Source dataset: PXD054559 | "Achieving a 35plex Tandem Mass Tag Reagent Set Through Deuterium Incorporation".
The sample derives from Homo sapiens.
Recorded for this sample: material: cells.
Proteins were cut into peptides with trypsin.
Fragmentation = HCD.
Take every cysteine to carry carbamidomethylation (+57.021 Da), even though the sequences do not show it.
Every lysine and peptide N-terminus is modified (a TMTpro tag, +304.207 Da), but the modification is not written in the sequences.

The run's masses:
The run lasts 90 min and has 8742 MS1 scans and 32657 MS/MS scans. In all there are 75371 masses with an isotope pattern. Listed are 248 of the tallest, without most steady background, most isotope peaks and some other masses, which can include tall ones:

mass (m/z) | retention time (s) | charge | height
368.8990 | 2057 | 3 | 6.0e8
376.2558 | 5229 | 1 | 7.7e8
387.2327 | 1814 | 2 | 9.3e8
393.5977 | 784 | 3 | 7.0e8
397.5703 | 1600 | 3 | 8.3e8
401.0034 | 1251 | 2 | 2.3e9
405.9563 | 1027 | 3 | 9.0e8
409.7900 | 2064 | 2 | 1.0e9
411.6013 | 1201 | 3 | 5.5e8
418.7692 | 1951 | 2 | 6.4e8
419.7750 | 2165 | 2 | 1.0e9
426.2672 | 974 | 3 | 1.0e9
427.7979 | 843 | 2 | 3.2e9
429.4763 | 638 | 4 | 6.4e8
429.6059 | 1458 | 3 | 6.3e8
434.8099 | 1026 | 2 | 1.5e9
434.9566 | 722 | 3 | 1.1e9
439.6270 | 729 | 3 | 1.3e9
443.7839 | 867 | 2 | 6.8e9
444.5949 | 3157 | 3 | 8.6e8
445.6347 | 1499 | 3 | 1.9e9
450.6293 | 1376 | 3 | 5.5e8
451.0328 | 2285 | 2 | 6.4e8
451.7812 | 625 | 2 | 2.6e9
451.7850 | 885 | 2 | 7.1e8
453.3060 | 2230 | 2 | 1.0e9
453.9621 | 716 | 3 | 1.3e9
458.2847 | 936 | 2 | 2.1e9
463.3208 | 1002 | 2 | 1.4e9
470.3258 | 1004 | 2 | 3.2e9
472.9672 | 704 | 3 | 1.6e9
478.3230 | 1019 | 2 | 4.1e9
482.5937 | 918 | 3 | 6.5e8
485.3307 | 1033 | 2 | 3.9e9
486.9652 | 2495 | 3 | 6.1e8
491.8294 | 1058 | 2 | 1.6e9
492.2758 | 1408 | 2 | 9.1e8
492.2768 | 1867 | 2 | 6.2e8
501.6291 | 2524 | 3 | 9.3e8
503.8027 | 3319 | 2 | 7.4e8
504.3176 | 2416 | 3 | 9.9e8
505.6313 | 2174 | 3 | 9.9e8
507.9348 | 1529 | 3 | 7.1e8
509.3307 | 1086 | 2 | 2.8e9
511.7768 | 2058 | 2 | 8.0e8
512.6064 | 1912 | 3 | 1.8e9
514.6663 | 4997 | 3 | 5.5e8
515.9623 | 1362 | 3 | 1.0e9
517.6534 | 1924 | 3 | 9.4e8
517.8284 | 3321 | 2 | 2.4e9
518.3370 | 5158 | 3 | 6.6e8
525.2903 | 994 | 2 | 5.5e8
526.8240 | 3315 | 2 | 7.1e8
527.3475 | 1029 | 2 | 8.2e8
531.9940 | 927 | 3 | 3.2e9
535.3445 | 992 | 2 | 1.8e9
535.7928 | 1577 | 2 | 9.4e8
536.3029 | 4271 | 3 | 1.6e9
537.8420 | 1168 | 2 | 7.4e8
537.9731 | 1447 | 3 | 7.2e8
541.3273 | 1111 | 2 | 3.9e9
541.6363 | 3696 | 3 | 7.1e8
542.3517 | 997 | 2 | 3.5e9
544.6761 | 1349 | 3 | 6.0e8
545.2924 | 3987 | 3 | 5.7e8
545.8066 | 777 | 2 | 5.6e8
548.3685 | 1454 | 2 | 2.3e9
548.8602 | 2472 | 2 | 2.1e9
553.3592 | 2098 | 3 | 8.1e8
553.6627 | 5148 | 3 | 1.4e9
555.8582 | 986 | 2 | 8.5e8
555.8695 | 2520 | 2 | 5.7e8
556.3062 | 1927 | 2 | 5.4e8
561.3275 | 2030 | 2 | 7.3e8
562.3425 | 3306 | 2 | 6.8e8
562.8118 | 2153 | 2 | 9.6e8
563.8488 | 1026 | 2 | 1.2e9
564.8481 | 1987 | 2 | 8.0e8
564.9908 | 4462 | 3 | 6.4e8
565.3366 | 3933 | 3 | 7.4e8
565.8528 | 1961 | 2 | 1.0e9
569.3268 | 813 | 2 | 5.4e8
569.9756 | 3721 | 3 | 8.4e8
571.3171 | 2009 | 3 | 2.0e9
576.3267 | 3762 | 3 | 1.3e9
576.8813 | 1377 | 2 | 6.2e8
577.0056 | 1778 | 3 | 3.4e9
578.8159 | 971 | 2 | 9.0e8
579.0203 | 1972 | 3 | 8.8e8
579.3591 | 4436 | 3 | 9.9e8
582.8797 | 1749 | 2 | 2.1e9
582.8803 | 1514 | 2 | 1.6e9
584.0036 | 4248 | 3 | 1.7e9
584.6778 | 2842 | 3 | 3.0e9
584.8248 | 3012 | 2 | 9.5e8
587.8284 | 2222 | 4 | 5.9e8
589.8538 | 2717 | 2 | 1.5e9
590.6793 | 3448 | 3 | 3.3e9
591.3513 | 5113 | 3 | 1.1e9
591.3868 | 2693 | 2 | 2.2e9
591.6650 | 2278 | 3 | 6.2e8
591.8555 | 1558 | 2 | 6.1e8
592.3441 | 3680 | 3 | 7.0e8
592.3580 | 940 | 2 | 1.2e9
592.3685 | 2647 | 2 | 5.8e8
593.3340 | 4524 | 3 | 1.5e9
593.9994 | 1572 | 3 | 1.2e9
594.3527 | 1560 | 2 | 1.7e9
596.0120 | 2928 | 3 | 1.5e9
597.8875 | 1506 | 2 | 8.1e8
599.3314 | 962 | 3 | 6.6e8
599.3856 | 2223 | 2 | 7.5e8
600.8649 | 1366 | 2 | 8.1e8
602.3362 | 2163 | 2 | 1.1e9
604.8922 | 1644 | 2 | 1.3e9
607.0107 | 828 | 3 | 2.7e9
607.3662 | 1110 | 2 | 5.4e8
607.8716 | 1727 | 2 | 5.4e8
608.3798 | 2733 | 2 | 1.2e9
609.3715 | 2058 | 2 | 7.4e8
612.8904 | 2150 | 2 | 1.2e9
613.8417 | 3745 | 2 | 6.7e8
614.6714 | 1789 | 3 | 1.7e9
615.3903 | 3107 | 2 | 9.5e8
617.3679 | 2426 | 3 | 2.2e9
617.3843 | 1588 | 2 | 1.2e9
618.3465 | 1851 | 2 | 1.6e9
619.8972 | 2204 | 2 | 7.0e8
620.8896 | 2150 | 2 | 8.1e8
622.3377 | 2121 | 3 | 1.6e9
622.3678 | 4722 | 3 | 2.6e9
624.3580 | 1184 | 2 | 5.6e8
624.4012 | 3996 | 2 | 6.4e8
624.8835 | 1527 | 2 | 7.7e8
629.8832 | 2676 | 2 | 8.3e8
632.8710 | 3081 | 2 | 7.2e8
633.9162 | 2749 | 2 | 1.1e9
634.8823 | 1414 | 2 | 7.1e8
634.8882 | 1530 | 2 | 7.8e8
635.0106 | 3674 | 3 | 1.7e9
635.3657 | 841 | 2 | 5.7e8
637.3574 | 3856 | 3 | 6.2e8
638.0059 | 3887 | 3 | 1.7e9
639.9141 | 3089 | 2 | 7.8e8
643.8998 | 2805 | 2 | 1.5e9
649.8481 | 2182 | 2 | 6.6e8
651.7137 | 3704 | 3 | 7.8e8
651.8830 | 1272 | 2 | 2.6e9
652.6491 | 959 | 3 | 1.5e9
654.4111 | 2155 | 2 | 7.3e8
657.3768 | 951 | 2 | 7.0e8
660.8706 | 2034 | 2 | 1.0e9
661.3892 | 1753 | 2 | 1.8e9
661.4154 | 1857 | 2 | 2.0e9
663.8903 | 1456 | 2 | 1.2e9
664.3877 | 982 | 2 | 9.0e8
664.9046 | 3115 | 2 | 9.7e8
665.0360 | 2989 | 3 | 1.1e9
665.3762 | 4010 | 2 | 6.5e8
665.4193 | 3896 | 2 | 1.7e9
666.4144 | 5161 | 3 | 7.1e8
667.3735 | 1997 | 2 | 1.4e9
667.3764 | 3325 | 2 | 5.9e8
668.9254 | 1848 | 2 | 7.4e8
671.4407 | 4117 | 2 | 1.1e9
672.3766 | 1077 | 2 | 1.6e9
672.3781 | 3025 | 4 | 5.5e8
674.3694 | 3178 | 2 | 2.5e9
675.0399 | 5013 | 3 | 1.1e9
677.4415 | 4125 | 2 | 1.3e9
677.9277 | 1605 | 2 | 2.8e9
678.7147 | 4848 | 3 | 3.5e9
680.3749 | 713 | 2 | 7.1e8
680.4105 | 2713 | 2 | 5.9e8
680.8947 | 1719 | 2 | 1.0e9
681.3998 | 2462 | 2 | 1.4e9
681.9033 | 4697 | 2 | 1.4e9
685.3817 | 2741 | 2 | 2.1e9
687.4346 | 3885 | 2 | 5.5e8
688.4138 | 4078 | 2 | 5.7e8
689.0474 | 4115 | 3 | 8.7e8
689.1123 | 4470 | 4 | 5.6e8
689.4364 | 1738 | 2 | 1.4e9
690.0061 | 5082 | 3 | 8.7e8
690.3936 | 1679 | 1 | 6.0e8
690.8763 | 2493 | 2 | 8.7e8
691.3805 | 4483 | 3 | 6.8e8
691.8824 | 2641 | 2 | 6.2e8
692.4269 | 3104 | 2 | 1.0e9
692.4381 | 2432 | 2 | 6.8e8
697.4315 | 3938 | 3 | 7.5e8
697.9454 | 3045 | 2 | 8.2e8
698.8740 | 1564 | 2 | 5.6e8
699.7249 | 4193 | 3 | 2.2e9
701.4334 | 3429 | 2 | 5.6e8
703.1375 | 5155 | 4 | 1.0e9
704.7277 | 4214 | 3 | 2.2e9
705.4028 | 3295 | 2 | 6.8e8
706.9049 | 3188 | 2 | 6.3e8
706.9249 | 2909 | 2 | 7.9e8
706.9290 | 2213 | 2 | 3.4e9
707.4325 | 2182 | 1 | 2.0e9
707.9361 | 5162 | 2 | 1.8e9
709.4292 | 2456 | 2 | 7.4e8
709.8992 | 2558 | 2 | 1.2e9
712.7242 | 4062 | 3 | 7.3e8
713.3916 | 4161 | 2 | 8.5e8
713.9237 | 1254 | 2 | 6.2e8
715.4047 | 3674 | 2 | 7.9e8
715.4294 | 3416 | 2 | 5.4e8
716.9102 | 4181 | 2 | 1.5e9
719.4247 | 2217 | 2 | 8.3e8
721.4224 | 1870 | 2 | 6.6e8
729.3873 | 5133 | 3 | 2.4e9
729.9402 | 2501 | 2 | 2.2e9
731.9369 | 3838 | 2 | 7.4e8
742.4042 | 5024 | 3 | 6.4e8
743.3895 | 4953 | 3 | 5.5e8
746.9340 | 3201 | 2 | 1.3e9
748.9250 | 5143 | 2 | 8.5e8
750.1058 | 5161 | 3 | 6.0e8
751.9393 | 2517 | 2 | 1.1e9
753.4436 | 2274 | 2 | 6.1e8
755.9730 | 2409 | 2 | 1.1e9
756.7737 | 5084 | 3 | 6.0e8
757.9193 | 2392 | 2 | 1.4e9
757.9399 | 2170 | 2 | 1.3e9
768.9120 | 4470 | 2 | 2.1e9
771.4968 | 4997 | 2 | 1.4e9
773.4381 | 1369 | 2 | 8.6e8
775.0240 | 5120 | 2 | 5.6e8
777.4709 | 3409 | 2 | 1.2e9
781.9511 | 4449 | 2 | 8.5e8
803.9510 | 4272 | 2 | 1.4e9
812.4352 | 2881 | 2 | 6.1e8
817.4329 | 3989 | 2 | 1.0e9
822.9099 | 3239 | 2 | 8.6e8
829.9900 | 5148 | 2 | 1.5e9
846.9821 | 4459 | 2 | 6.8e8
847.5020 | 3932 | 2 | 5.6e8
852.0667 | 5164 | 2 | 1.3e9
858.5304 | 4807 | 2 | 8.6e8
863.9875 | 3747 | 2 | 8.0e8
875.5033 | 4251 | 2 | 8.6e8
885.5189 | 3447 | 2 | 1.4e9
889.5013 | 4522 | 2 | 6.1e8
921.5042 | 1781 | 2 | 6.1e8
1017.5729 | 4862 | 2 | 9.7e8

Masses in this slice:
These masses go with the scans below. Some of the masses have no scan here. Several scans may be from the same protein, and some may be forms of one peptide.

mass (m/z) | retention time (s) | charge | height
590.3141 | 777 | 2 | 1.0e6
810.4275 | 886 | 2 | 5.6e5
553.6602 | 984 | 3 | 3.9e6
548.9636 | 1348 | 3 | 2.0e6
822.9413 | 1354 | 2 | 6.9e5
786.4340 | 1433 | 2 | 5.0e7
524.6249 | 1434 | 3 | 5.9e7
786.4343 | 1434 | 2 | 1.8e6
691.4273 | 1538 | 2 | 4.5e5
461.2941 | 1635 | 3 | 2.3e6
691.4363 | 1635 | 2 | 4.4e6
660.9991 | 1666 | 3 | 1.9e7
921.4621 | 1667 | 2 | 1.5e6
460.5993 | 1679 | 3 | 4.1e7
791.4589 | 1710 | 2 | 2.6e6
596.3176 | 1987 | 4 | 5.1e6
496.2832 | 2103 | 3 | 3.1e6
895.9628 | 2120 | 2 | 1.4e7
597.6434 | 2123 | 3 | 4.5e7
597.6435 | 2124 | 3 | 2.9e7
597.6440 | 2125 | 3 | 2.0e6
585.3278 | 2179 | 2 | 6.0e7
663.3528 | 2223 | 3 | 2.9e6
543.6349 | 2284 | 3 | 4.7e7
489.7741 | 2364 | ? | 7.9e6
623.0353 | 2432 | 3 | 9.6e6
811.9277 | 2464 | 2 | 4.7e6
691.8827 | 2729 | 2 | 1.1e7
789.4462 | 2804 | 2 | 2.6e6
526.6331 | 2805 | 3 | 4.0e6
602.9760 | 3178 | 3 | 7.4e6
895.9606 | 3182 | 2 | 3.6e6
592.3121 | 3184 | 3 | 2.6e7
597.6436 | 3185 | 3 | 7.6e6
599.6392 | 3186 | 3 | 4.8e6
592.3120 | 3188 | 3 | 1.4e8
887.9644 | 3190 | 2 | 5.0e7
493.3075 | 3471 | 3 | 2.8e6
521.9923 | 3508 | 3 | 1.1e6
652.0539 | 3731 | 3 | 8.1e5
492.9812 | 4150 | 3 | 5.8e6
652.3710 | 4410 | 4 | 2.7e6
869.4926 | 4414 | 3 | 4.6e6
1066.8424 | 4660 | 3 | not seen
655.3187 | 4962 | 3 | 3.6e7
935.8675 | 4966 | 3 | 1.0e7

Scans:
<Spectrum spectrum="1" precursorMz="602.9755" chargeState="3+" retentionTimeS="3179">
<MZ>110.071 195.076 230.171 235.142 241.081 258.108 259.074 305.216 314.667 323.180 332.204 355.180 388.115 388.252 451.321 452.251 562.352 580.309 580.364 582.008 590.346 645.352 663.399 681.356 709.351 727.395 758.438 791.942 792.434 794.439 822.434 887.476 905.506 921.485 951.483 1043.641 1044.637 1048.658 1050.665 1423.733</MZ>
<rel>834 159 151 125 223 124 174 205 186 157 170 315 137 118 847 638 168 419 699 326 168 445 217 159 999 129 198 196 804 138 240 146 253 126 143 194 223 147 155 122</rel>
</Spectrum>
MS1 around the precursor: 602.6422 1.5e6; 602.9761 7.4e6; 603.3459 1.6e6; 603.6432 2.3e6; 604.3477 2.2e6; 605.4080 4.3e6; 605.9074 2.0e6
Peak assignments: 305.22 intact tag; 451.32 y1; 452.25 b1; 562.35 y2-H2O; 580.31 b2; 580.36 y2; 645.35 b3-CH4SO; 663.40 y3-CH4SO; 681.36 a3; 709.35 b3; 727.40 y3; 758.44 b4-CH4SO; 794.44 a4; 822.43 b4; 887.48 b5-CH4SO; 921.49 y5-CH4SO; 951.48 b5
Likeliest peptide: M[+15.9949]QEIEEM[+15.9949]EK (99%)

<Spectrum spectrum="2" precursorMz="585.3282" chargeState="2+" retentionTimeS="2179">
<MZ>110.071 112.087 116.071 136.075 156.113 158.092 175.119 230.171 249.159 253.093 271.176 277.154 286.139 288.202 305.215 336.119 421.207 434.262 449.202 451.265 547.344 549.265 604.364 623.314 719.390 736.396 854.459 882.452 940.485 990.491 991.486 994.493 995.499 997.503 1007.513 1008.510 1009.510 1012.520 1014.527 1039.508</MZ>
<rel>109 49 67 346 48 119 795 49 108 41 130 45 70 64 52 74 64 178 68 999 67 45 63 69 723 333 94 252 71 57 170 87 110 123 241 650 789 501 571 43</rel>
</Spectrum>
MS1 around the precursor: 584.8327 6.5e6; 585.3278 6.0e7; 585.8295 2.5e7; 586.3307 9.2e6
Peak assignments: 112.09 R-NH3 immonium; 136.08 Y immonium; 158.09 y1-NH3; 175.12 y1; 249.16 int(YI-CO); 271.18 y2-NH3; 277.15 int(YI); 286.14 int(IGD); 288.20 y2; 305.22 intact tag; 336.12 int(GDY); 449.20 int(IGDY); 451.27 y3; 547.34 b2; 549.27 y4-NH3; 604.36 b3; 623.31 y5; 719.39 b4; 736.40 y6; 854.46 a5; 882.45 b5
Likeliest peptide: EIGDYIR (99%)

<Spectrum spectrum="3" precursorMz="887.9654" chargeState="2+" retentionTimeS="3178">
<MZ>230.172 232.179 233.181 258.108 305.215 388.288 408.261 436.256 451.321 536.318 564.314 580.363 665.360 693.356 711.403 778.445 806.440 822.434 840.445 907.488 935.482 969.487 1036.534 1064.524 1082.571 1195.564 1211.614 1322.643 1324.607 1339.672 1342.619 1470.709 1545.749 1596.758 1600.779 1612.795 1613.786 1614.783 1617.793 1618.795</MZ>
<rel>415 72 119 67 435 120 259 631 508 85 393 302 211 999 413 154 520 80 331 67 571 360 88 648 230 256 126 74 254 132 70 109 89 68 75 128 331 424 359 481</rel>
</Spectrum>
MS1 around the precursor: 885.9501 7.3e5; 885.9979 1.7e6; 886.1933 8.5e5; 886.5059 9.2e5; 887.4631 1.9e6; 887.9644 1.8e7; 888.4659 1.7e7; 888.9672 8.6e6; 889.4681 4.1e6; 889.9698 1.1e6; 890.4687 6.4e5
Peak assignments: 258.11 int(QE); 305.22 intact tag; 408.26 a1; 436.26 b1; 451.32 y1; 536.32 a2; 564.31 b2; 580.36 y2; 665.36 a3; 693.36 b3; 711.40 y3; 778.45 a4; 806.44 b4; 822.43 y4-H2O; 840.45 y4; 907.49 a5; 935.48 b5; 969.49 y5; 1036.53 a6; 1064.52 b6; 1082.57 y6; 1195.56 b7; 1211.61 y7; 1322.64 y8-NH3; 1324.61 b8; 1339.67 y8
Likeliest peptide: MQEIEEMEK (99%)

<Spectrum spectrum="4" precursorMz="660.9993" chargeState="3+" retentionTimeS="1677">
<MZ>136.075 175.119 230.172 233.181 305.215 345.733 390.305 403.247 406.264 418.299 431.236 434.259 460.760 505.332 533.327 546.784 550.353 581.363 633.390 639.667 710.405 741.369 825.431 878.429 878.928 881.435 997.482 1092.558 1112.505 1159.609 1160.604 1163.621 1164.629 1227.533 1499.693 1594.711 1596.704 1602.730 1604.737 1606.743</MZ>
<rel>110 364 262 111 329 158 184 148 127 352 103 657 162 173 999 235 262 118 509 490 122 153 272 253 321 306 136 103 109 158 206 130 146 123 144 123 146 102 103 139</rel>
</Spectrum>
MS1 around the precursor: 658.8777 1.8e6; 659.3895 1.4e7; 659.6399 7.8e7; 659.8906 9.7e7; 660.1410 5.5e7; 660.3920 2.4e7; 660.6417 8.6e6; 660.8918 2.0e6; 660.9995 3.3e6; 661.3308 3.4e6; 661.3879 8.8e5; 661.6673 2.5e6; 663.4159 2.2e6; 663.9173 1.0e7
Peak assignments: 136.08 Y immonium; 175.12 y1; 305.22 intact tag; 390.31 a1; 418.30 b1; 581.36 b2; 639.67 precursor-CH4SO+++; 710.41 b3; 825.43 b4; 997.48 b6; 1092.56 y7-CH4SO; 1112.51 b7; 1227.53 b8; 1499.69 y10-CH4SO
Likeliest peptide: IYEDGDDDM[+15.9949]KR (99%)

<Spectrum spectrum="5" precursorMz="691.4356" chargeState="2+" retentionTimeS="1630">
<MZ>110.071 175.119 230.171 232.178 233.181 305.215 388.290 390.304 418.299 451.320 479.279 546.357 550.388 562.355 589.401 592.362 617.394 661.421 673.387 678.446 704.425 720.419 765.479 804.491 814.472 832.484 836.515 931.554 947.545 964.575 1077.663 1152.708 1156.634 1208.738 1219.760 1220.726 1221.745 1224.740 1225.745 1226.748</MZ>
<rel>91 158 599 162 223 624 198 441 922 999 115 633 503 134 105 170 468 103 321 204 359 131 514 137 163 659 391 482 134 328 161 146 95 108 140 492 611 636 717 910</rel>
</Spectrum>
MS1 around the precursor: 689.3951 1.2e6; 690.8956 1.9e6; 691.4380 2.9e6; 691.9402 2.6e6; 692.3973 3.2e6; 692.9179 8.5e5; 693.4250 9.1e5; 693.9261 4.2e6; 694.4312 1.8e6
Peak assignments: 305.22 intact tag; 390.30 a1; 418.30 b1; 451.32 y1; 546.36 b2; 550.39 y2; 589.40 a3; 617.39 b3; 661.42 y3-NH3; 678.45 y3; 704.43 b4; 765.48 y4; 804.49 a5; 814.47 b5-H2O; 832.48 b5; 836.52 y5; 931.55 b6; 947.55 y6-NH3; 964.58 y6
Likeliest peptide: LQASQVK (99%)

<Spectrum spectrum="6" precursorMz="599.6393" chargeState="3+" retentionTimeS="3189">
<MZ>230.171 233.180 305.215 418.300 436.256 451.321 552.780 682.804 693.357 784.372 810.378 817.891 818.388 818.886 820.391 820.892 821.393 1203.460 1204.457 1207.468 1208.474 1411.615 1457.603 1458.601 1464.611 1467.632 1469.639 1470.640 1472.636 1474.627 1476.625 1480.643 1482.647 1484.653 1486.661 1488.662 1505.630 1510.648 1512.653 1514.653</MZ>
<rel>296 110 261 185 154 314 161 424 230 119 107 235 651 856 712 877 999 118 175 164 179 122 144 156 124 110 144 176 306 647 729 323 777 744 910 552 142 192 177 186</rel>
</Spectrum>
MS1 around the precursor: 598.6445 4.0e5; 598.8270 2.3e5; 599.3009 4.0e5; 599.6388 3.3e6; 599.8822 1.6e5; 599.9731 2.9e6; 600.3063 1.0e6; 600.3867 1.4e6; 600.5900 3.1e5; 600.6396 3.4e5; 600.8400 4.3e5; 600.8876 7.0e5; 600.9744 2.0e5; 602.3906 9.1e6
Peak assignments: -
Likeliest peptide: unassigned

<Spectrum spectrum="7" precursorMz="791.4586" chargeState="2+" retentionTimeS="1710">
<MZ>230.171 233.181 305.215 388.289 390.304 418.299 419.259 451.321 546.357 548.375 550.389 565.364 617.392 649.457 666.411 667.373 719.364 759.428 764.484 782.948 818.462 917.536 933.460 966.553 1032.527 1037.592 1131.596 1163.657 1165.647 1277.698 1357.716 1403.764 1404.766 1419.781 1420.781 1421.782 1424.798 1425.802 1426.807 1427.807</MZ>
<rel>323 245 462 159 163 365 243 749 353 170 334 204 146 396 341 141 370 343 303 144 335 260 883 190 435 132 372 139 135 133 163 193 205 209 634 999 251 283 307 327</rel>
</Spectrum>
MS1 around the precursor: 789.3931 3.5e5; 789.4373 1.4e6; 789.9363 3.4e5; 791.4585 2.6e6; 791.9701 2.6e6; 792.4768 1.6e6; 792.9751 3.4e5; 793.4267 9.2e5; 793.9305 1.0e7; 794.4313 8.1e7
Peak assignments: 305.22 intact tag; 419.26 b1; 451.32 y1; 550.39 y2; 649.46 y3; 719.36 b5; 764.48 y4; 782.95 precursor-NH3++; 933.46 b7; 1032.53 b8; 1131.60 b9; 1163.66 y9
Likeliest peptide: NGGGEVDVVK (99%)

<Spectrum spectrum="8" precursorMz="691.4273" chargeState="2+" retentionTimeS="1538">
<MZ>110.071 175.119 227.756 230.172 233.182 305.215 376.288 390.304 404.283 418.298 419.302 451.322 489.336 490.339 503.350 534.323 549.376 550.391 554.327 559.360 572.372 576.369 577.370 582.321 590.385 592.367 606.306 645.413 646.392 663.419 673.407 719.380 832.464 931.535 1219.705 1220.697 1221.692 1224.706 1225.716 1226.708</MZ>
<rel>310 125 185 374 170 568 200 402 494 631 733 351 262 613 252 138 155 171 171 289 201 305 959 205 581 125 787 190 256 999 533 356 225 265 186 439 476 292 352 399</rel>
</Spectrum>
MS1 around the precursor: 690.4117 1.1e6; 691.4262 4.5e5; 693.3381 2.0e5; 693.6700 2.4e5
Peak assignments: 110.07 H immonium; 305.22 intact tag; 451.32 y1; 550.39 y2; 554.33 a3; 582.32 b3; 719.38 b4; 832.46 b5; 931.54 b6
Likeliest peptide: GGYHLVK (90%)

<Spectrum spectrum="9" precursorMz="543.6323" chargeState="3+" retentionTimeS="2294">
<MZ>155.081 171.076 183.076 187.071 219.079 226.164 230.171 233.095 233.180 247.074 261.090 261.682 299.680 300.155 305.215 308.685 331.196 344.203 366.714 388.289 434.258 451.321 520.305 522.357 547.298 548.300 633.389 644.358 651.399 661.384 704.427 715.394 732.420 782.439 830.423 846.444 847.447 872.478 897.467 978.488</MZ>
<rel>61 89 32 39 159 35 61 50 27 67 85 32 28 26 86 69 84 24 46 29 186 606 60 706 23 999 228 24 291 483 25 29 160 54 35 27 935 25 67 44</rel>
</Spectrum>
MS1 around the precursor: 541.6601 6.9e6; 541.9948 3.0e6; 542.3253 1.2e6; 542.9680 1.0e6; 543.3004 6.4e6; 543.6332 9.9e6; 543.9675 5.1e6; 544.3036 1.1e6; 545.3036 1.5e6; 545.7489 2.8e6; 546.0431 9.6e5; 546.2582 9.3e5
Peak assignments: 187.07 int(AD); 219.08 int(DM-CO); 226.16 y1++; 233.10 int(ME-CO); 247.07 int(DM); 261.09 int(ME); 261.68 y2++; 300.16 int(LAD); 305.22 intact tag; 434.26 b1; 451.32 y1; 520.31 a2; 522.36 y2; 548.30 b2; 633.39 a3; 644.36 b3-NH3; 651.40 y3; 661.38 b3; 704.43 a4; 715.39 b4-NH3; 732.42 b4; 782.44 y4; 830.42 b5-NH3; 847.45 b5; 897.47 y5; 978.49 b6
Likeliest peptide: ENLADMEAK (99%)

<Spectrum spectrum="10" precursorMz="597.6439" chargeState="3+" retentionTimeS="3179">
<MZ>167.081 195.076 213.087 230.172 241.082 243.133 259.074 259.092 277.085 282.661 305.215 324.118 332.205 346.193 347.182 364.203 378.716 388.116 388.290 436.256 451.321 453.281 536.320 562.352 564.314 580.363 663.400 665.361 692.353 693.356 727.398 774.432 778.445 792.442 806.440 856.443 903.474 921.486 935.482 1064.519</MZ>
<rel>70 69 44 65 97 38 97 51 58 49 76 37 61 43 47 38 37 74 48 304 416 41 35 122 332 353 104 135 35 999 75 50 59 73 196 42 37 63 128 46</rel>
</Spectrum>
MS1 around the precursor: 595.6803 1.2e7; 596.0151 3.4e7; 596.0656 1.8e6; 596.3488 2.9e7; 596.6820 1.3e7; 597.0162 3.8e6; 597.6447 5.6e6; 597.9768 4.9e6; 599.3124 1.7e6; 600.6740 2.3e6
Compared with scan 1, this peptide measures about 15.99 Da lighter. Recurring here: that scan's y1, y2 and y3. Moved by the same mass: that scan's b1 to 436.26, b2 to 564.31, b3 to 693.36, b4 to 806.44, b5 to 935.48.
Peak assignments: 241.08 int(EE-H2O); 243.13 int(EI); 259.07 int(EM[+15.9949]-H2O); 259.09 int(EE); 277.09 int(EM[+15.9949]); 305.22 intact tag; 332.21 y3-CH4SO++; 364.20 y3++; 436.26 b1; 451.32 y1; 536.32 a2; 562.35 y2-H2O; 564.31 b2; 580.36 y2; 663.40 y3-CH4SO; 665.36 a3; 693.36 b3; 727.40 y3; 778.45 a4; 792.44 y4-CH4SO; 806.44 b4; 856.44 y4; 921.49 y5-CH4SO; 935.48 b5; 1064.52 b6
Likeliest peptide: MQEIEEM[+15.9949]EK (99%)

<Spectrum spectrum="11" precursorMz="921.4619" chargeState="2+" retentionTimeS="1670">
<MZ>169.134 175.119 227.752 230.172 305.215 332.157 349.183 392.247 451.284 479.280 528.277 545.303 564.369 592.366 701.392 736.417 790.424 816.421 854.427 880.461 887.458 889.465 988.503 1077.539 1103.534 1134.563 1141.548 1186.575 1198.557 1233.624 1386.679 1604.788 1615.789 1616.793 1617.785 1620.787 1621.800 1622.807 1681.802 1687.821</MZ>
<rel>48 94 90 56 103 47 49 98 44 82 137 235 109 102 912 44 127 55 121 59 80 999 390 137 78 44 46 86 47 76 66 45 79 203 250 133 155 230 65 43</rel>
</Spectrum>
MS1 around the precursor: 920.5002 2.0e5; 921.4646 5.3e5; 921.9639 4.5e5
Peak assignments: 175.12 y1; 305.22 intact tag; 332.16 y3-NH3; 349.18 y3; 392.25 b1; 451.28 a2; 479.28 b2; 528.28 y5-NH3; 545.30 y5; 564.37 a3; 592.37 b3; 701.39 y7; 790.42 b5-CH4SO; 816.42 y8; 854.43 b5; 887.46 y9; 889.47 precursor-CH4SO++; 988.50 y10; 1077.54 b8-CH4SO; 1103.53 y11; 1134.56 b9-CH4SO; 1141.55 b8; 1186.58 y12-CH4SO; 1198.56 b9; 1233.62 b10-CH4SO; 1386.68 y14-CH4SO
Likeliest peptide: SSLM[+15.9949]DTADGVPVSSR (99%)

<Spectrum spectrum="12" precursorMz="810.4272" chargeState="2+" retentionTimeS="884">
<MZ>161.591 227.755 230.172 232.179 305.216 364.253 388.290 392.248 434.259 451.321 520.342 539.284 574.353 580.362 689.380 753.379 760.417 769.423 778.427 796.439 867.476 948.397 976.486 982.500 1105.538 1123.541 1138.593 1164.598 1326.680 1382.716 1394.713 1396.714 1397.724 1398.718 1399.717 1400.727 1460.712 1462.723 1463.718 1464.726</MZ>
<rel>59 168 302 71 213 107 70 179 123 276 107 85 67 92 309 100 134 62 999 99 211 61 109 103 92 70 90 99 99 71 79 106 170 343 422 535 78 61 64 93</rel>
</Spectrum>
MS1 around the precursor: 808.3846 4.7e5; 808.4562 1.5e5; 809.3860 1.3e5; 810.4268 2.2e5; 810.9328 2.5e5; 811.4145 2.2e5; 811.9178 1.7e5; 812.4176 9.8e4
Peak assignments: 305.22 intact tag; 364.25 a1; 392.25 b1; 451.32 y1; 539.28 b2; 574.35 b3-CH4SO; 580.36 y2; 689.38 b4-CH4SO; 753.38 b4; 760.42 b5-CH4SO; 778.43 y4-H2O; 796.44 y4; 867.48 y5; 982.50 y6; 1105.54 b8-CH4SO
Likeliest peptide: SM[+15.9949]VDASEEK (99%)

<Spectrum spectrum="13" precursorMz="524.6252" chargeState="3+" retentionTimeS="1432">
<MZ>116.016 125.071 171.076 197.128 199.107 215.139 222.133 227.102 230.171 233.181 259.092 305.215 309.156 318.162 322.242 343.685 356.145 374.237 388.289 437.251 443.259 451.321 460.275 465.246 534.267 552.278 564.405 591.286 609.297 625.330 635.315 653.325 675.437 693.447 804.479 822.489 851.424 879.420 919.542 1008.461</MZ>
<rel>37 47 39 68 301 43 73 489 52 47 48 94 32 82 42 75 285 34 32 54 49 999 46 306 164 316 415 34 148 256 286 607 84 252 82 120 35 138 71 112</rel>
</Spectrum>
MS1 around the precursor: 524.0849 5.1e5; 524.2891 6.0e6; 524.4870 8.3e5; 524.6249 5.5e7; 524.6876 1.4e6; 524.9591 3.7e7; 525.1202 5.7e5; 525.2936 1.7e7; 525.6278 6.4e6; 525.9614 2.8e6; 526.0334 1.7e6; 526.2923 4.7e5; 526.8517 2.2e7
Peak assignments: 199.11 int(TP); 227.10 int(PE); 259.09 int(EE); 305.22 intact tag; 356.15 int(PEE); 437.25 a1; 451.32 y1; 460.28 y5++; 465.25 b1; 534.27 b2-H2O; 552.28 b2; 564.41 y2; 625.33 a3; 635.32 b3-H2O; 653.33 b3; 675.44 y3-H2O; 693.45 y3; 804.48 y4-H2O; 822.49 y4; 851.42 a5; 879.42 b5; 919.54 y5; 1008.46 b6
Likeliest peptide: CSTPEEIK (99%)

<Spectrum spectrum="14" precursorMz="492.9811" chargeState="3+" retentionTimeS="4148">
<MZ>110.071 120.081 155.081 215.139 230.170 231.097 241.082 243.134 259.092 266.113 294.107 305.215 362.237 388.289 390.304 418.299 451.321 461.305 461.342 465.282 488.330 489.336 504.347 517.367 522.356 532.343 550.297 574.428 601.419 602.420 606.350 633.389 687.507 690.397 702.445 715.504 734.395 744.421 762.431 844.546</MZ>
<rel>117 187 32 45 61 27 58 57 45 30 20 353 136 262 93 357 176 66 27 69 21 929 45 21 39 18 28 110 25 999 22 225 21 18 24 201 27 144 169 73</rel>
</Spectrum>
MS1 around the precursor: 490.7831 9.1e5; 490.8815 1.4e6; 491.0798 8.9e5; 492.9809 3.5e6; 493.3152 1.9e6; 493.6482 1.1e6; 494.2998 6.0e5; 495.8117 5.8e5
Peak assignments: 215.14 int(LE-CO); 241.08 int(EE[-18.0106]); 243.13 int(LE); 305.22 intact tag; 390.30 a1; 418.30 b1; 451.32 y1; 461.34 a2; 489.34 b2; 504.35 y2-H2O; 522.36 y2; 574.43 a3; 602.42 b3; 633.39 y3; 687.51 a4; 715.50 b4; 744.42 y4-H2O; 762.43 y4; 844.55 b5
Likeliest peptide: IALLEE[-18.0106]AK (85%)

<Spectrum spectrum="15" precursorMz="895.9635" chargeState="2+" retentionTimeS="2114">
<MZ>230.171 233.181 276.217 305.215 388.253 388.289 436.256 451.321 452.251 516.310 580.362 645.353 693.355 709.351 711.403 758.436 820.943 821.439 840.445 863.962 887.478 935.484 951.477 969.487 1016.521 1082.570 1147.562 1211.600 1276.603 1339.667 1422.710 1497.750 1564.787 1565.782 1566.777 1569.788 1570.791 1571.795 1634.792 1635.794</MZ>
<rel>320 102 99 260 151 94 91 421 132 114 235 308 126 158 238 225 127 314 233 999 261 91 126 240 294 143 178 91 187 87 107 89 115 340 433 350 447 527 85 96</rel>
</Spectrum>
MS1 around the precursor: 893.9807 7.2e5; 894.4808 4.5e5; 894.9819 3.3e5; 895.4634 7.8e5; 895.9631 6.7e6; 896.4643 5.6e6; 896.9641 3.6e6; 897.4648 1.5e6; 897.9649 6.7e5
Relative to scan 1, the neutral mass is about 15.99 Da lighter. Shared peaks include scan 1's b1, b3, b5, y1 and y2. Moved by the same mass: that scan's y3 to 711.40.
Peak assignments: 305.22 intact tag; 451.32 y1; 452.25 b1; 516.31 b2-CH4SO; 580.36 y2; 645.35 b3-CH4SO; 709.35 b3; 711.40 y3; 758.44 b4-CH4SO; 840.45 y4; 863.96 precursor-CH4SO++; 887.48 b5-CH4SO; 951.48 b5; 969.49 y5; 1016.52 b6-CH4SO; 1082.57 y6; 1147.56 b7-CH4SO; 1276.60 b8-CH4SO; 1339.67 y8
Likeliest peptide: M[+15.9949]QEIEEMEK (99%)

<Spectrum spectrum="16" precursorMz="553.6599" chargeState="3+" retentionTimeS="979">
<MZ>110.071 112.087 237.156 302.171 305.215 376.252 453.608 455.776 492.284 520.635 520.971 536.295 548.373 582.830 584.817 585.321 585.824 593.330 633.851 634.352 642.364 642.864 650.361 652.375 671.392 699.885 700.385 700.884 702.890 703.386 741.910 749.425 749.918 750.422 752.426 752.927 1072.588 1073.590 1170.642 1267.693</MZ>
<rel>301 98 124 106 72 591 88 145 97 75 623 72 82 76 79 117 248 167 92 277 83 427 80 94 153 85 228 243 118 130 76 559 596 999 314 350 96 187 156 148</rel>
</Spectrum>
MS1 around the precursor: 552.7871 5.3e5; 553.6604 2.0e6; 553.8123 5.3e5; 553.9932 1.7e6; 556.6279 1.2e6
Peak assignments: 112.09 R-NH3 immonium; 302.17 y3; 305.22 intact tag; 376.25 b1; 455.78 b6++; 585.32 y11-NH3++; 633.85 y12-NH3++; 642.36 y12++; 652.38 y6; 749.43 y7; 1072.59 y10-NH3
Likeliest peptide: APPPSRPPPRPSV (90%)

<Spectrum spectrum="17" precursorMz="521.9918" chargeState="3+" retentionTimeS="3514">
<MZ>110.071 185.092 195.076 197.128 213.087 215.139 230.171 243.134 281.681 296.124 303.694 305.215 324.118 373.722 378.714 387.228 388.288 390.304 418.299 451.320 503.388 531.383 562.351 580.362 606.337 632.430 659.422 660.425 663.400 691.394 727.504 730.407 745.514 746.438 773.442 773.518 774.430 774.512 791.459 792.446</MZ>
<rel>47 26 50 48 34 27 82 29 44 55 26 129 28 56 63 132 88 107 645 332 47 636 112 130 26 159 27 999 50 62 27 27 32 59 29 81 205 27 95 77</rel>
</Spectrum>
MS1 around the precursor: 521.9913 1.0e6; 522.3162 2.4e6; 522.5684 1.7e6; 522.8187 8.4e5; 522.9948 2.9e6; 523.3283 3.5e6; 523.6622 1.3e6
Peak assignments: 185.09 int(T[-18.0106]E-CO); 195.08 int(T[-18.0106]E-H2O); 213.09 int(T[-18.0106]E); 215.14 int(LE-CO); 243.13 int(LE); 281.68 y2-H2O++; 305.22 intact tag; 387.23 y4-H2O++; 390.30 a1; 418.30 b1; 451.32 y1; 503.39 a2; 531.38 b2; 562.35 y2-H2O; 580.36 y2; 632.43 a3; 660.43 b3; 663.40 y3; 773.44 y4-H2O; 774.43 y4-NH3; 791.46 y4
Likeliest peptide: LLEIQT[-18.0106]EK (90%)

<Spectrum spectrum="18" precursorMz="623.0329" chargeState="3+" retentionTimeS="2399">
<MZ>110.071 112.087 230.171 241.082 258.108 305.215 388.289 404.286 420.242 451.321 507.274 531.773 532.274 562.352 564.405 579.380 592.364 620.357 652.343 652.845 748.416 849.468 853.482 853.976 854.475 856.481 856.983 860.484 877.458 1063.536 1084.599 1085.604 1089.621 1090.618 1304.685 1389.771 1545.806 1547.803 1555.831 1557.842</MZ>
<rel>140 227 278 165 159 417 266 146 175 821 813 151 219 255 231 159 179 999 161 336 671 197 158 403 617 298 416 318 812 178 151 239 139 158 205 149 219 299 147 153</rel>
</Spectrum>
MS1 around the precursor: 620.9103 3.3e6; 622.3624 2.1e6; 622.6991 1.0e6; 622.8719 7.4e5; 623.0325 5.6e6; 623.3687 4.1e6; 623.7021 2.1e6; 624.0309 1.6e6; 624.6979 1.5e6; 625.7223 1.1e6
Peak assignments: 112.09 R-NH3 immonium; 305.22 intact tag; 451.32 y1; 531.77 b6++; 562.35 a2; 564.41 y2; 652.34 b8++
Likeliest peptide: ERDVEELQLK (90%)

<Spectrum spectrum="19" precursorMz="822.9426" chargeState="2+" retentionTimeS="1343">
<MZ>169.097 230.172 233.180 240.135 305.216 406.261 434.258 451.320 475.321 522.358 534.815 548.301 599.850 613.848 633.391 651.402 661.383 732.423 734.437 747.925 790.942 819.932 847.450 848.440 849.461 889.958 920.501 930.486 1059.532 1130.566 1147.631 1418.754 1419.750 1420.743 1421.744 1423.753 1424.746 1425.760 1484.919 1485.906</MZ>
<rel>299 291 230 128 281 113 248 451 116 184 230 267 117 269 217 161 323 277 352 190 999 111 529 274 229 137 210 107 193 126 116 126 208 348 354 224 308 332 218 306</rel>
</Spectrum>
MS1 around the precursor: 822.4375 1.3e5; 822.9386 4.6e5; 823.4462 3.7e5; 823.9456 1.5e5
Compared with scan 9, the neutral mass is about 16.00 Da heavier. Shared peaks include that scan's b1, b2, b3, b4, b5, y1, y2 and y3.
Peak assignments: 305.22 intact tag; 406.26 a1; 434.26 b1; 451.32 y1; 522.36 y2; 548.30 b2; 633.39 a3; 651.40 y3; 661.38 b3; 732.42 b4; 734.44 y4-CH4SO; 790.94 precursor-CH4SO++; 847.45 b5; 849.46 y5-CH4SO; 920.50 y6-CH4SO; 930.49 b6-CH4SO; 1059.53 b7-CH4SO; 1130.57 b8-CH4SO; 1147.63 y8-CH4SO
Likeliest peptide: ENLADM[+15.9949]EAK (99%)

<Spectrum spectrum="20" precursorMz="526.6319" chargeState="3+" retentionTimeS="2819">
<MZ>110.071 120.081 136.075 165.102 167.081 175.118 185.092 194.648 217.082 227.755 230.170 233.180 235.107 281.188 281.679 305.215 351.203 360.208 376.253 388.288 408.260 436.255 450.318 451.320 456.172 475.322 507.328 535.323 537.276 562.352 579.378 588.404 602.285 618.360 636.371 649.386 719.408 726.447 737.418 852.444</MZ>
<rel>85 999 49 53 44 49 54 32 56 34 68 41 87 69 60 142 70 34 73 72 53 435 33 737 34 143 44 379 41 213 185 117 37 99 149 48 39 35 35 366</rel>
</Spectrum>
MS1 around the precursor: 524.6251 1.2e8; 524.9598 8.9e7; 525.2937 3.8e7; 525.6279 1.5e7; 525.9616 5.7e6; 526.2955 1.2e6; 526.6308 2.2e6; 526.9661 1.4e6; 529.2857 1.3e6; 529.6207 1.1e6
Peak assignments: 120.08 F immonium; 217.08 int(TD); 281.68 y2-NH3++; 305.22 intact tag; 408.26 a1; 436.26 b1; 451.32 y1; 507.33 a2; 535.32 b2; 562.35 y2-NH3; 579.38 y2; 618.36 b3-H2O; 636.37 b3; 719.41 b4-H2O; 726.45 y3; 737.42 b4; 852.44 b5
Likeliest peptide: MVTTDFQK (99%)

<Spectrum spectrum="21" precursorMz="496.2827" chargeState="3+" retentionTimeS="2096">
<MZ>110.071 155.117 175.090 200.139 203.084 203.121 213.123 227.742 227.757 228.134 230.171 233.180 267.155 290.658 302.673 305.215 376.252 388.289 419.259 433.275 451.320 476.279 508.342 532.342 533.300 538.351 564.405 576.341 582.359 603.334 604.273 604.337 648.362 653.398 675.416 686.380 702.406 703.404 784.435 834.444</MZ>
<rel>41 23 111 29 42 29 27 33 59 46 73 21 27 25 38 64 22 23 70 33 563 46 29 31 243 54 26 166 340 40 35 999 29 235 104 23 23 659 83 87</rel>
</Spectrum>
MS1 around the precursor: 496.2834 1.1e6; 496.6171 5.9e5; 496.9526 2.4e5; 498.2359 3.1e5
Peak assignments: 175.09 int(MA-CO); 203.08 int(MA); 228.13 int(GAV); 305.22 intact tag; 419.26 b1; 451.32 y1; 476.28 b2; 533.30 b3; 576.34 a4; 582.36 y2; 604.34 b4; 653.40 y3; 686.38 b5-NH3; 703.40 b5; 784.44 y4; 834.44 b6
Likeliest peptide: NGGAVMAMK (99%)

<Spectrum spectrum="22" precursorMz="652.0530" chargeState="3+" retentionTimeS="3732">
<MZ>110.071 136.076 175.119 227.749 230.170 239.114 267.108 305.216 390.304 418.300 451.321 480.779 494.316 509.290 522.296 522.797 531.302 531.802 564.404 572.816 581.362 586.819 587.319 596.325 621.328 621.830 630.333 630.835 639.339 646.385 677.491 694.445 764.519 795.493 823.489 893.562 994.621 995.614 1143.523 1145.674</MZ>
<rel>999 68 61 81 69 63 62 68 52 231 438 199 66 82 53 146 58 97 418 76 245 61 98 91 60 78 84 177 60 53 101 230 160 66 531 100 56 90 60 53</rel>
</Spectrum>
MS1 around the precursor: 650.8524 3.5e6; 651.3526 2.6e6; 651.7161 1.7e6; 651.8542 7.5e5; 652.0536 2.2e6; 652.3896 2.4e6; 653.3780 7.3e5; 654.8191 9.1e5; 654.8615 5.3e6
Peak assignments: 110.07 H immonium; 136.08 Y immonium; 239.11 int(HT); 267.11 int(EH); 305.22 intact tag; 390.30 a1; 418.30 b1; 451.32 y1; 480.78 b5++; 522.30 b6-H2O++; 531.30 b6++; 564.40 y2; 581.36 b2; 586.82 b7-H2O++; 630.33 b8-H2O++; 639.34 b8++; 646.39 precursor-NH3+++; 677.49 y3; 694.45 b3; 764.52 y4; 795.49 a4; 823.49 b4; 893.56 y5; 994.62 y6
Likeliest peptide: IYLEHTESILK (99%)

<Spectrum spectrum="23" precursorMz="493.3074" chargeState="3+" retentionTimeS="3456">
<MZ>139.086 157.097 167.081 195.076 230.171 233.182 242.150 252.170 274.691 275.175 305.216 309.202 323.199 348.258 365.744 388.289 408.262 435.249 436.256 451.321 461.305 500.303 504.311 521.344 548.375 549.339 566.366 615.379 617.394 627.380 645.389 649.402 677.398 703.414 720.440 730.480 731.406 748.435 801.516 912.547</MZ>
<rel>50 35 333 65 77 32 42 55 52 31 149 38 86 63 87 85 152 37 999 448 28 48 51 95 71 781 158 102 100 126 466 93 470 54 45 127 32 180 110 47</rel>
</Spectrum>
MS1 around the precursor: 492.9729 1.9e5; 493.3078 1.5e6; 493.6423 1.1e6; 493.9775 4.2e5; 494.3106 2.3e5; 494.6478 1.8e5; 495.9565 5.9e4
Peak assignments: 139.09 int(S[-18.0106]P-CO); 167.08 int(S[-18.0106]P); 242.15 int(LQ); 274.69 y2++; 305.22 intact tag; 309.20 y3++; 365.74 y4++; 408.26 a1; 436.26 b1; 451.32 y1; 521.34 a2; 548.38 y2; 549.34 b2; 617.39 y3; 649.40 a3; 677.40 b3; 720.44 a4; 730.48 y4; 731.41 b4-NH3; 748.44 b4; 801.52 y5
Likeliest peptide: MLQAIS[-18.0106]PK (45%); else MLQALS[-18.0106]PK (45%)
Leucine and isoleucine cannot be told apart here.

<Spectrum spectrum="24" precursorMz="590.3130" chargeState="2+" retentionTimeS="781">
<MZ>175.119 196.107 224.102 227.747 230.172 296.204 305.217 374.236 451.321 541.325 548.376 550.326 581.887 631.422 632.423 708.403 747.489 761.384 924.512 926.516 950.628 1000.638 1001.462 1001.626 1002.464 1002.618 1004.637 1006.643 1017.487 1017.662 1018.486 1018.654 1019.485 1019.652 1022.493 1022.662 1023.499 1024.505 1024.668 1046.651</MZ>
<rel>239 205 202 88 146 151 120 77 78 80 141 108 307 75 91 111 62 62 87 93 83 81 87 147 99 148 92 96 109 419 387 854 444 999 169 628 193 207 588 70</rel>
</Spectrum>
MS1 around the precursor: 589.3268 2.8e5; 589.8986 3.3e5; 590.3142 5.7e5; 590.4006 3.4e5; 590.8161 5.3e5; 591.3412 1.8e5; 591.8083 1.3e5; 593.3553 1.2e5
Peak assignments: 175.12 y1; 305.22 intact tag; 761.38 y6
Likeliest peptide: NLNNNMR (90%)

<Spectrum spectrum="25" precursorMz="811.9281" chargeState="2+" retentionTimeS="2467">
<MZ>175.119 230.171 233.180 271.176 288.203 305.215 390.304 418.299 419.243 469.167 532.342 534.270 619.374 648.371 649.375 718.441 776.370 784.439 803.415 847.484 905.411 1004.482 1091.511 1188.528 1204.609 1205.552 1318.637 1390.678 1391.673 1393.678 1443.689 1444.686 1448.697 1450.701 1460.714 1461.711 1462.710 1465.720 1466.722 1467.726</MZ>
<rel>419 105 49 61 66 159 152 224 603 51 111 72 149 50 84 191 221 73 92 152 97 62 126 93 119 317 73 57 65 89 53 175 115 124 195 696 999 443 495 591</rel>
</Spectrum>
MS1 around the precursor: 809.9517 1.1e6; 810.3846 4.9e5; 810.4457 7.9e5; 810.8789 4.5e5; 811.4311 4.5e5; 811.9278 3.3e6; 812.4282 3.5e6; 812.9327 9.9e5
Peak assignments: 175.12 y1; 271.18 y2-NH3; 288.20 y2; 305.22 intact tag; 390.30 a1; 418.30 b1; 419.24 y3; 532.34 b2; 534.27 y4; 619.37 b3; 718.44 b4; 776.37 y6; 803.42 precursor-NH3++; 847.48 b5; 905.41 y7; 1004.48 y8; 1091.51 y9; 1188.53 y10-NH3; 1204.61 b8; 1205.55 y10; 1318.64 b9-NH3
Likeliest peptide: INSVEQNDMLR (99%)

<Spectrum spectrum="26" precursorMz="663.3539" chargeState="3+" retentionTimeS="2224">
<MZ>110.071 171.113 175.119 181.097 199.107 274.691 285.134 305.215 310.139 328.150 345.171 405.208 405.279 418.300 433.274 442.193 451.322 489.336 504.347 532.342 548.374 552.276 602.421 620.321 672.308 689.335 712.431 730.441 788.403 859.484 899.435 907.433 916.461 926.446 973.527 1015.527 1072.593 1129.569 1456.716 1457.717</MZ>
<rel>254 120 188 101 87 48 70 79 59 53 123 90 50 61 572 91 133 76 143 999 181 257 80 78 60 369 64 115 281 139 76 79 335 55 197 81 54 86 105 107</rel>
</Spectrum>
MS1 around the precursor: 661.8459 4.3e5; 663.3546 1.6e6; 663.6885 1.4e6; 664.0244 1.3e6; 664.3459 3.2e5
Peak assignments: 110.07 H immonium; 171.11 int(PT-CO); 175.12 y1; 181.10 int(PT-H2O); 199.11 int(PT); 285.13 int(HF); 305.22 intact tag; 310.14 int(PTE-H2O); 328.15 int(PTE); 345.17 y5++; 405.21 y3; 405.28 a1; 433.27 b1; 442.19 int(PTEN); 504.35 a2; 532.34 b2; 552.28 y4; 672.31 y5-NH3; 689.34 y5; 712.43 b4-H2O; 730.44 b4; 788.40 y6; 859.48 b5; 899.44 y7-NH3; 916.46 y7; 973.53 b6; 1015.53 y8; 1072.59 b7; 1129.57 y9; 1456.72 y12; 1457.72 y12 isotope
Likeliest peptide: QVPTENVQVHFTER (99%)

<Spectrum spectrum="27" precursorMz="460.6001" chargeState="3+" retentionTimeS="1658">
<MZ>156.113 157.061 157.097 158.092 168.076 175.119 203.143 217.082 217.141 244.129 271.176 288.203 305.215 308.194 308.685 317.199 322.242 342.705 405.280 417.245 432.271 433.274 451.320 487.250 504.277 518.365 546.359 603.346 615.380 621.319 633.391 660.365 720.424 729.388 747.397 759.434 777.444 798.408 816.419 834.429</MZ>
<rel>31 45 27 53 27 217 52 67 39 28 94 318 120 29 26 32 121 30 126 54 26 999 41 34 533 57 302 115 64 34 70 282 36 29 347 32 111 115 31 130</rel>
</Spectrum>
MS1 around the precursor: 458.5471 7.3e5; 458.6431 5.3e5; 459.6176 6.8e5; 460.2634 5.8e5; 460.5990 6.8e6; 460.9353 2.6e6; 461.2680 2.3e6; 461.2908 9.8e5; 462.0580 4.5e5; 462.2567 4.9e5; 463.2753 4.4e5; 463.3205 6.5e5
Peak assignments: 157.10 int(GV); 158.09 y1-NH3; 175.12 y1; 217.08 int(SE); 244.13 y4-NH3++; 271.18 y2-NH3; 288.20 y2; 305.22 intact tag; 405.28 a1; 417.25 y3; 433.27 b1; 487.25 y4-NH3; 504.28 y4; 518.37 a2; 546.36 b2; 603.35 y5; 615.38 b3-H2O; 633.39 b3; 660.37 y6; 720.42 b4; 729.39 y7-H2O; 747.40 y7; 759.43 b5-H2O; 777.44 b5; 816.42 y8-H2O; 834.43 y8
Likeliest peptide: QLSSGVSEIR (99%)

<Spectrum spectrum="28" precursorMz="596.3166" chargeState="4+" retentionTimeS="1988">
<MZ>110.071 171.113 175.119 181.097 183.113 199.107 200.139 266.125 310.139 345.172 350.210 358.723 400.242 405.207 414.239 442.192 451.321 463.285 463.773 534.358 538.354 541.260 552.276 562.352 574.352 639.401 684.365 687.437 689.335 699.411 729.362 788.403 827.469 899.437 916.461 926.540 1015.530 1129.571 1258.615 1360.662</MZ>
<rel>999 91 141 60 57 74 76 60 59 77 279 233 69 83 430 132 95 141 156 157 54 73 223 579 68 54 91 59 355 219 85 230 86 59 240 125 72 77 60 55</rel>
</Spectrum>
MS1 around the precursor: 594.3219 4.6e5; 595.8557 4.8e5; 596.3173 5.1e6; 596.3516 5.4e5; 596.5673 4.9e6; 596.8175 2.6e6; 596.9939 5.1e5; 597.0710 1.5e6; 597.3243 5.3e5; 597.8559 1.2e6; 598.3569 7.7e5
Relative to scan 26, this peptide measures about 394.20 Da heavier. The peaks in common include that scan's y3, y4, y5, y5++, y6, y7, y8 and y9. Shifted by that mass: scan 26's b1 to 827.47 (b5 here), b2 to 926.54 (b6 here).
Peak assignments: 110.07 H immonium; 171.11 int(PT-CO); 175.12 y1; 181.10 int(PT-H2O); 199.11 int(PT); 266.13 int(HQ); 345.17 y5++; 350.21 b4++; 405.21 y3; 414.24 b5++; 442.19 int(PTEN); 463.29 b2; 463.77 b6++; 534.36 a3; 541.26 int(PTENV); 552.28 y4; 562.35 b3; 684.37 b10++; 689.34 y5; 699.41 b4; 788.40 y6; 827.47 b5; 899.44 y7-NH3; 916.46 y7; 926.54 b6; 1015.53 y8; 1129.57 y9; 1258.62 y10
Likeliest peptide: TGVHQVPTENVQVHFTER (99%)

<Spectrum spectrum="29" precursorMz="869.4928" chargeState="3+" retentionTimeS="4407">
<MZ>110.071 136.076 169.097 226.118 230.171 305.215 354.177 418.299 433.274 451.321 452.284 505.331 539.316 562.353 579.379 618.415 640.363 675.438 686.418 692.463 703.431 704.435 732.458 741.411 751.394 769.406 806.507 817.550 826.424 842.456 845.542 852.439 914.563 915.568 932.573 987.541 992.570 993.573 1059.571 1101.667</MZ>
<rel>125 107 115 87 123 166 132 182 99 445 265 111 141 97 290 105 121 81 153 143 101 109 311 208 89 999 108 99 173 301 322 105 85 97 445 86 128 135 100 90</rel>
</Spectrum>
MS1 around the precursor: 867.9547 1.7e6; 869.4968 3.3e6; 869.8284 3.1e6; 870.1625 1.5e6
Peak assignments: 226.12 int(PAG); 305.22 intact tag; 354.18 int(PAGQ); 418.30 b1; 451.32 y1; 505.33 b2; 562.35 y2-NH3; 579.38 y2; 618.42 b3; 675.44 b4; 692.46 y3; 732.46 b5; 806.51 y4; 817.55 a6; 845.54 b6; 914.56 b7-H2O; 915.57 b7-H2O isotope; 932.57 b7; 992.57 y6; 993.57 y6 isotope
Likeliest peptide: LSLGGISPAGQETVDANLQK (99%)

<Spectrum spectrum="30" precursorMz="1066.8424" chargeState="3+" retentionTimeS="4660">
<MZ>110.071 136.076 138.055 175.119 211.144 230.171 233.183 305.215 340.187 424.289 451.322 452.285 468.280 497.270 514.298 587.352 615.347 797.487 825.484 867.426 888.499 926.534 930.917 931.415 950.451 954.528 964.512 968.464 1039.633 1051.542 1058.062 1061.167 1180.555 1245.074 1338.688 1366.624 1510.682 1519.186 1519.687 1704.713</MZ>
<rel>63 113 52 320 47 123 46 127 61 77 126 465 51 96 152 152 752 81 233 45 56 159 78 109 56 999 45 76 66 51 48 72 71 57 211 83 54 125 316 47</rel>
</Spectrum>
Peak assignments: 136.08 Y immonium; 175.12 y1; 305.22 intact tag; 468.28 b1; 497.27 y4-NH3; 514.30 y4; 964.51 y8; 1051.54 y9; 1061.17 precursor-NH3+++; 1338.69 y12
Likeliest peptide: YNEENYGVVSTYDSSLSSYTVPLER with a sodium ion in place of a proton (+21.982 Da); the site is not settled (40%)

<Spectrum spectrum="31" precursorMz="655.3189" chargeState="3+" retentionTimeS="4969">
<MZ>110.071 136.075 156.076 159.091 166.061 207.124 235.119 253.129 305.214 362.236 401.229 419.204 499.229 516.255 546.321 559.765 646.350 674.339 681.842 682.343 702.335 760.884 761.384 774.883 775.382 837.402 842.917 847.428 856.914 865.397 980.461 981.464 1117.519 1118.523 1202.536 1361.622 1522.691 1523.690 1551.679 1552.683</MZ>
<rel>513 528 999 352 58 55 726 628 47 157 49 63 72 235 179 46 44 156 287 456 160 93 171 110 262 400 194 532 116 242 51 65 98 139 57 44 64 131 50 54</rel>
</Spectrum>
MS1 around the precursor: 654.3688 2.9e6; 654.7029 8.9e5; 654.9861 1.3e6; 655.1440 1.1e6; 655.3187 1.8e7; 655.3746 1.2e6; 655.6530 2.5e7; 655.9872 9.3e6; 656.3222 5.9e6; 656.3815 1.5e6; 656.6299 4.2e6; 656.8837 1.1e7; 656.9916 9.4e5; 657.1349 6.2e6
Peak assignments: 110.07 H immonium; 136.08 Y immonium; 156.08 y1; 159.09 W immonium; 235.12 y2-H2O; 253.13 y2; 305.21 intact tag; 362.24 b1; 401.23 int(PFR); 419.20 int(FRD); 516.26 int(DPFR); 546.32 b3; 681.84 b9++; 682.34 b9++ isotope; 702.34 int(PFRDW); 774.88 b10++; 847.43 b5; 865.40 int(PFRDWY); 1117.52 y8
Likeliest peptide: GPSWDPFRDWYPH (99%)

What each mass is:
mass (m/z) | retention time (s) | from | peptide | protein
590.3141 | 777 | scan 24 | NLNNNMR | ANTXR1
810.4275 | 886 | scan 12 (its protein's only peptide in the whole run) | SM[+15.9949]VDASEEK | CENPH (rests on one peptide)
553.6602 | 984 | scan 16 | APPPSRPPPRPSV | ANTXR1
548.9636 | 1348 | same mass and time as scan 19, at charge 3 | ENLADM[+15.9949]EAK | CLIP1
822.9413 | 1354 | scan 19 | ENLADM[+15.9949]EAK | CLIP1
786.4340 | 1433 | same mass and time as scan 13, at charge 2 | CSTPEEIK | DSTN
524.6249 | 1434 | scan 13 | CSTPEEIK | DSTN
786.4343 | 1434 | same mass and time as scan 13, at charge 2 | CSTPEEIK | DSTN
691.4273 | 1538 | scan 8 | GGYHLVK | SRPK1
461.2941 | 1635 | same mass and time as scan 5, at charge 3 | LQASQVK | FANCD2
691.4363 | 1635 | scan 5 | LQASQVK | FANCD2
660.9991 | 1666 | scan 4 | IYEDGDDDM[+15.9949]KR | CACYBP
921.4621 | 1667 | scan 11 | SSLM[+15.9949]DTADGVPVSSR | DIP2B
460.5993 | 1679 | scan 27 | QLSSGVSEIR | HSPB1
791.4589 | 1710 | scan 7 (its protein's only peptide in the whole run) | NGGGEVDVVK | NMI (rests on one peptide)
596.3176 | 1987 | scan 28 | TGVHQVPTENVQVHFTER | CACYBP
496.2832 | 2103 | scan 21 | NGGAVMAMK | PSMB3
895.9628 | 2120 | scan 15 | M[+15.9949]QEIEEMEK | SRPK1
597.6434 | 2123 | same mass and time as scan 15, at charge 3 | M[+15.9949]QEIEEMEK | SRPK1
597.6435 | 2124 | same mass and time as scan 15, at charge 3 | M[+15.9949]QEIEEMEK | SRPK1
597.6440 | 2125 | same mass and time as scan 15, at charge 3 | M[+15.9949]QEIEEMEK | SRPK1
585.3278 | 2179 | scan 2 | EIGDYIR | DKC1
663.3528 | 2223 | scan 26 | QVPTENVQVHFTER | CACYBP
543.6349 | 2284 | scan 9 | ENLADMEAK | CLIP1
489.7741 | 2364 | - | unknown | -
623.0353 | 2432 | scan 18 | ERDVEELQLK | CLIP1
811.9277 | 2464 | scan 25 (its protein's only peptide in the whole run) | INSVEQNDMLR | SLC9A7 (rests on one peptide)
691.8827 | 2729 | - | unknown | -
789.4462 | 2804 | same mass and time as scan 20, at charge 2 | MVTTDFQK | PSMB3
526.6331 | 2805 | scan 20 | MVTTDFQK | PSMB3
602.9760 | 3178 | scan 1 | M[+15.9949]QEIEEM[+15.9949]EK | SRPK1
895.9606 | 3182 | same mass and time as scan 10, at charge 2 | MQEIEEM[+15.9949]EK | SRPK1
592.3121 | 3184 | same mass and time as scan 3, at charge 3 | MQEIEEMEK | SRPK1
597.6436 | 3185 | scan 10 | MQEIEEM[+15.9949]EK | SRPK1
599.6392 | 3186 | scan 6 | unknown | -
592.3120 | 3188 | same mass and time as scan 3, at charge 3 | MQEIEEMEK | SRPK1
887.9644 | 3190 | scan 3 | MQEIEEMEK | SRPK1
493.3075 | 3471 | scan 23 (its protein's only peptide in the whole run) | MLQAIS[-18.0106]PK (I or L uncertain) | PCYT1A (or a close relative) (rests on one peptide)
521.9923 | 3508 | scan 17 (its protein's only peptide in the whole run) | LLEIQT[-18.0106]EK | CENPH (rests on one peptide)
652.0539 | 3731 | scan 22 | IYLEHTESILK | FANCD2
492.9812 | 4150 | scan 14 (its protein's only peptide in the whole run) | IALLEE[-18.0106]AK | RDX (or a close relative) (rests on one peptide)
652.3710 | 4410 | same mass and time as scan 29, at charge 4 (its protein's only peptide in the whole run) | LSLGGISPAGQETVDANLQK | MTX3 (rests on one peptide)
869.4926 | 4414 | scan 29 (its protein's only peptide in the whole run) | LSLGGISPAGQETVDANLQK | MTX3 (rests on one peptide)
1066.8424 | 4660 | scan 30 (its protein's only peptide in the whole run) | YNEENYGVVSTYDSSLSSYTVPLER + a sodium ion in place of a proton (+21.982 Da) (site open) (only a guess) | ATXN2, if the peptide is right (rests on one peptide)
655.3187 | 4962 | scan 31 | GPSWDPFRDWYPH | HSPB1
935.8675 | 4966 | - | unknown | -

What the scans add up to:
- Scans 1, 3, 8, 10 and 15: 2 peptides of SRSF protein kinase 1 (SRPK1, Q96SB4). These scans cover residues 65-71 and 286-294 of its 655 residues.
- Scans 4, 26 and 28: 3 peptides of Calcyclin-binding protein (CACYBP, Q9HB71). These scans cover residues 94-111 and 198-208 of its 228 residues.
- Scans 5 and 22: 2 peptides of Fanconi anemia group D2 protein (FANCD2, Q9BXW9). These scans cover residues 316-322 and 1188-1198 of its 1451 residues.
- Scans 9, 18 and 19: 2 peptides of CAP-Gly domain-containing linker protein 1 (CLIP1, P30622). These scans cover residues 900-908 and 955-964 of its 1438 residues.
- Scans 12 and 17: 2 peptides of Centromere protein H (CENPH, Q9H3R5). These scans cover residues 59-67 and 172-179 of its 247 residues.
- Scans 16 and 24: 2 peptides of Anthrax toxin receptor 1 (ANTXR1, Q9H6X2). These scans cover residues 432-438 and 552-564 of its 564 residues.
- Scans 20 and 21: 2 peptides of Proteasome subunit beta type-3 (PSMB3, P49720). These scans cover residues 7-15 and 34-41 of its 205 residues.
- Scans 27 and 31: 2 peptides of Heat shock protein beta-1 (HSPB1, P04792). These scans cover residues 13-25 and 80-89 of its 205 residues.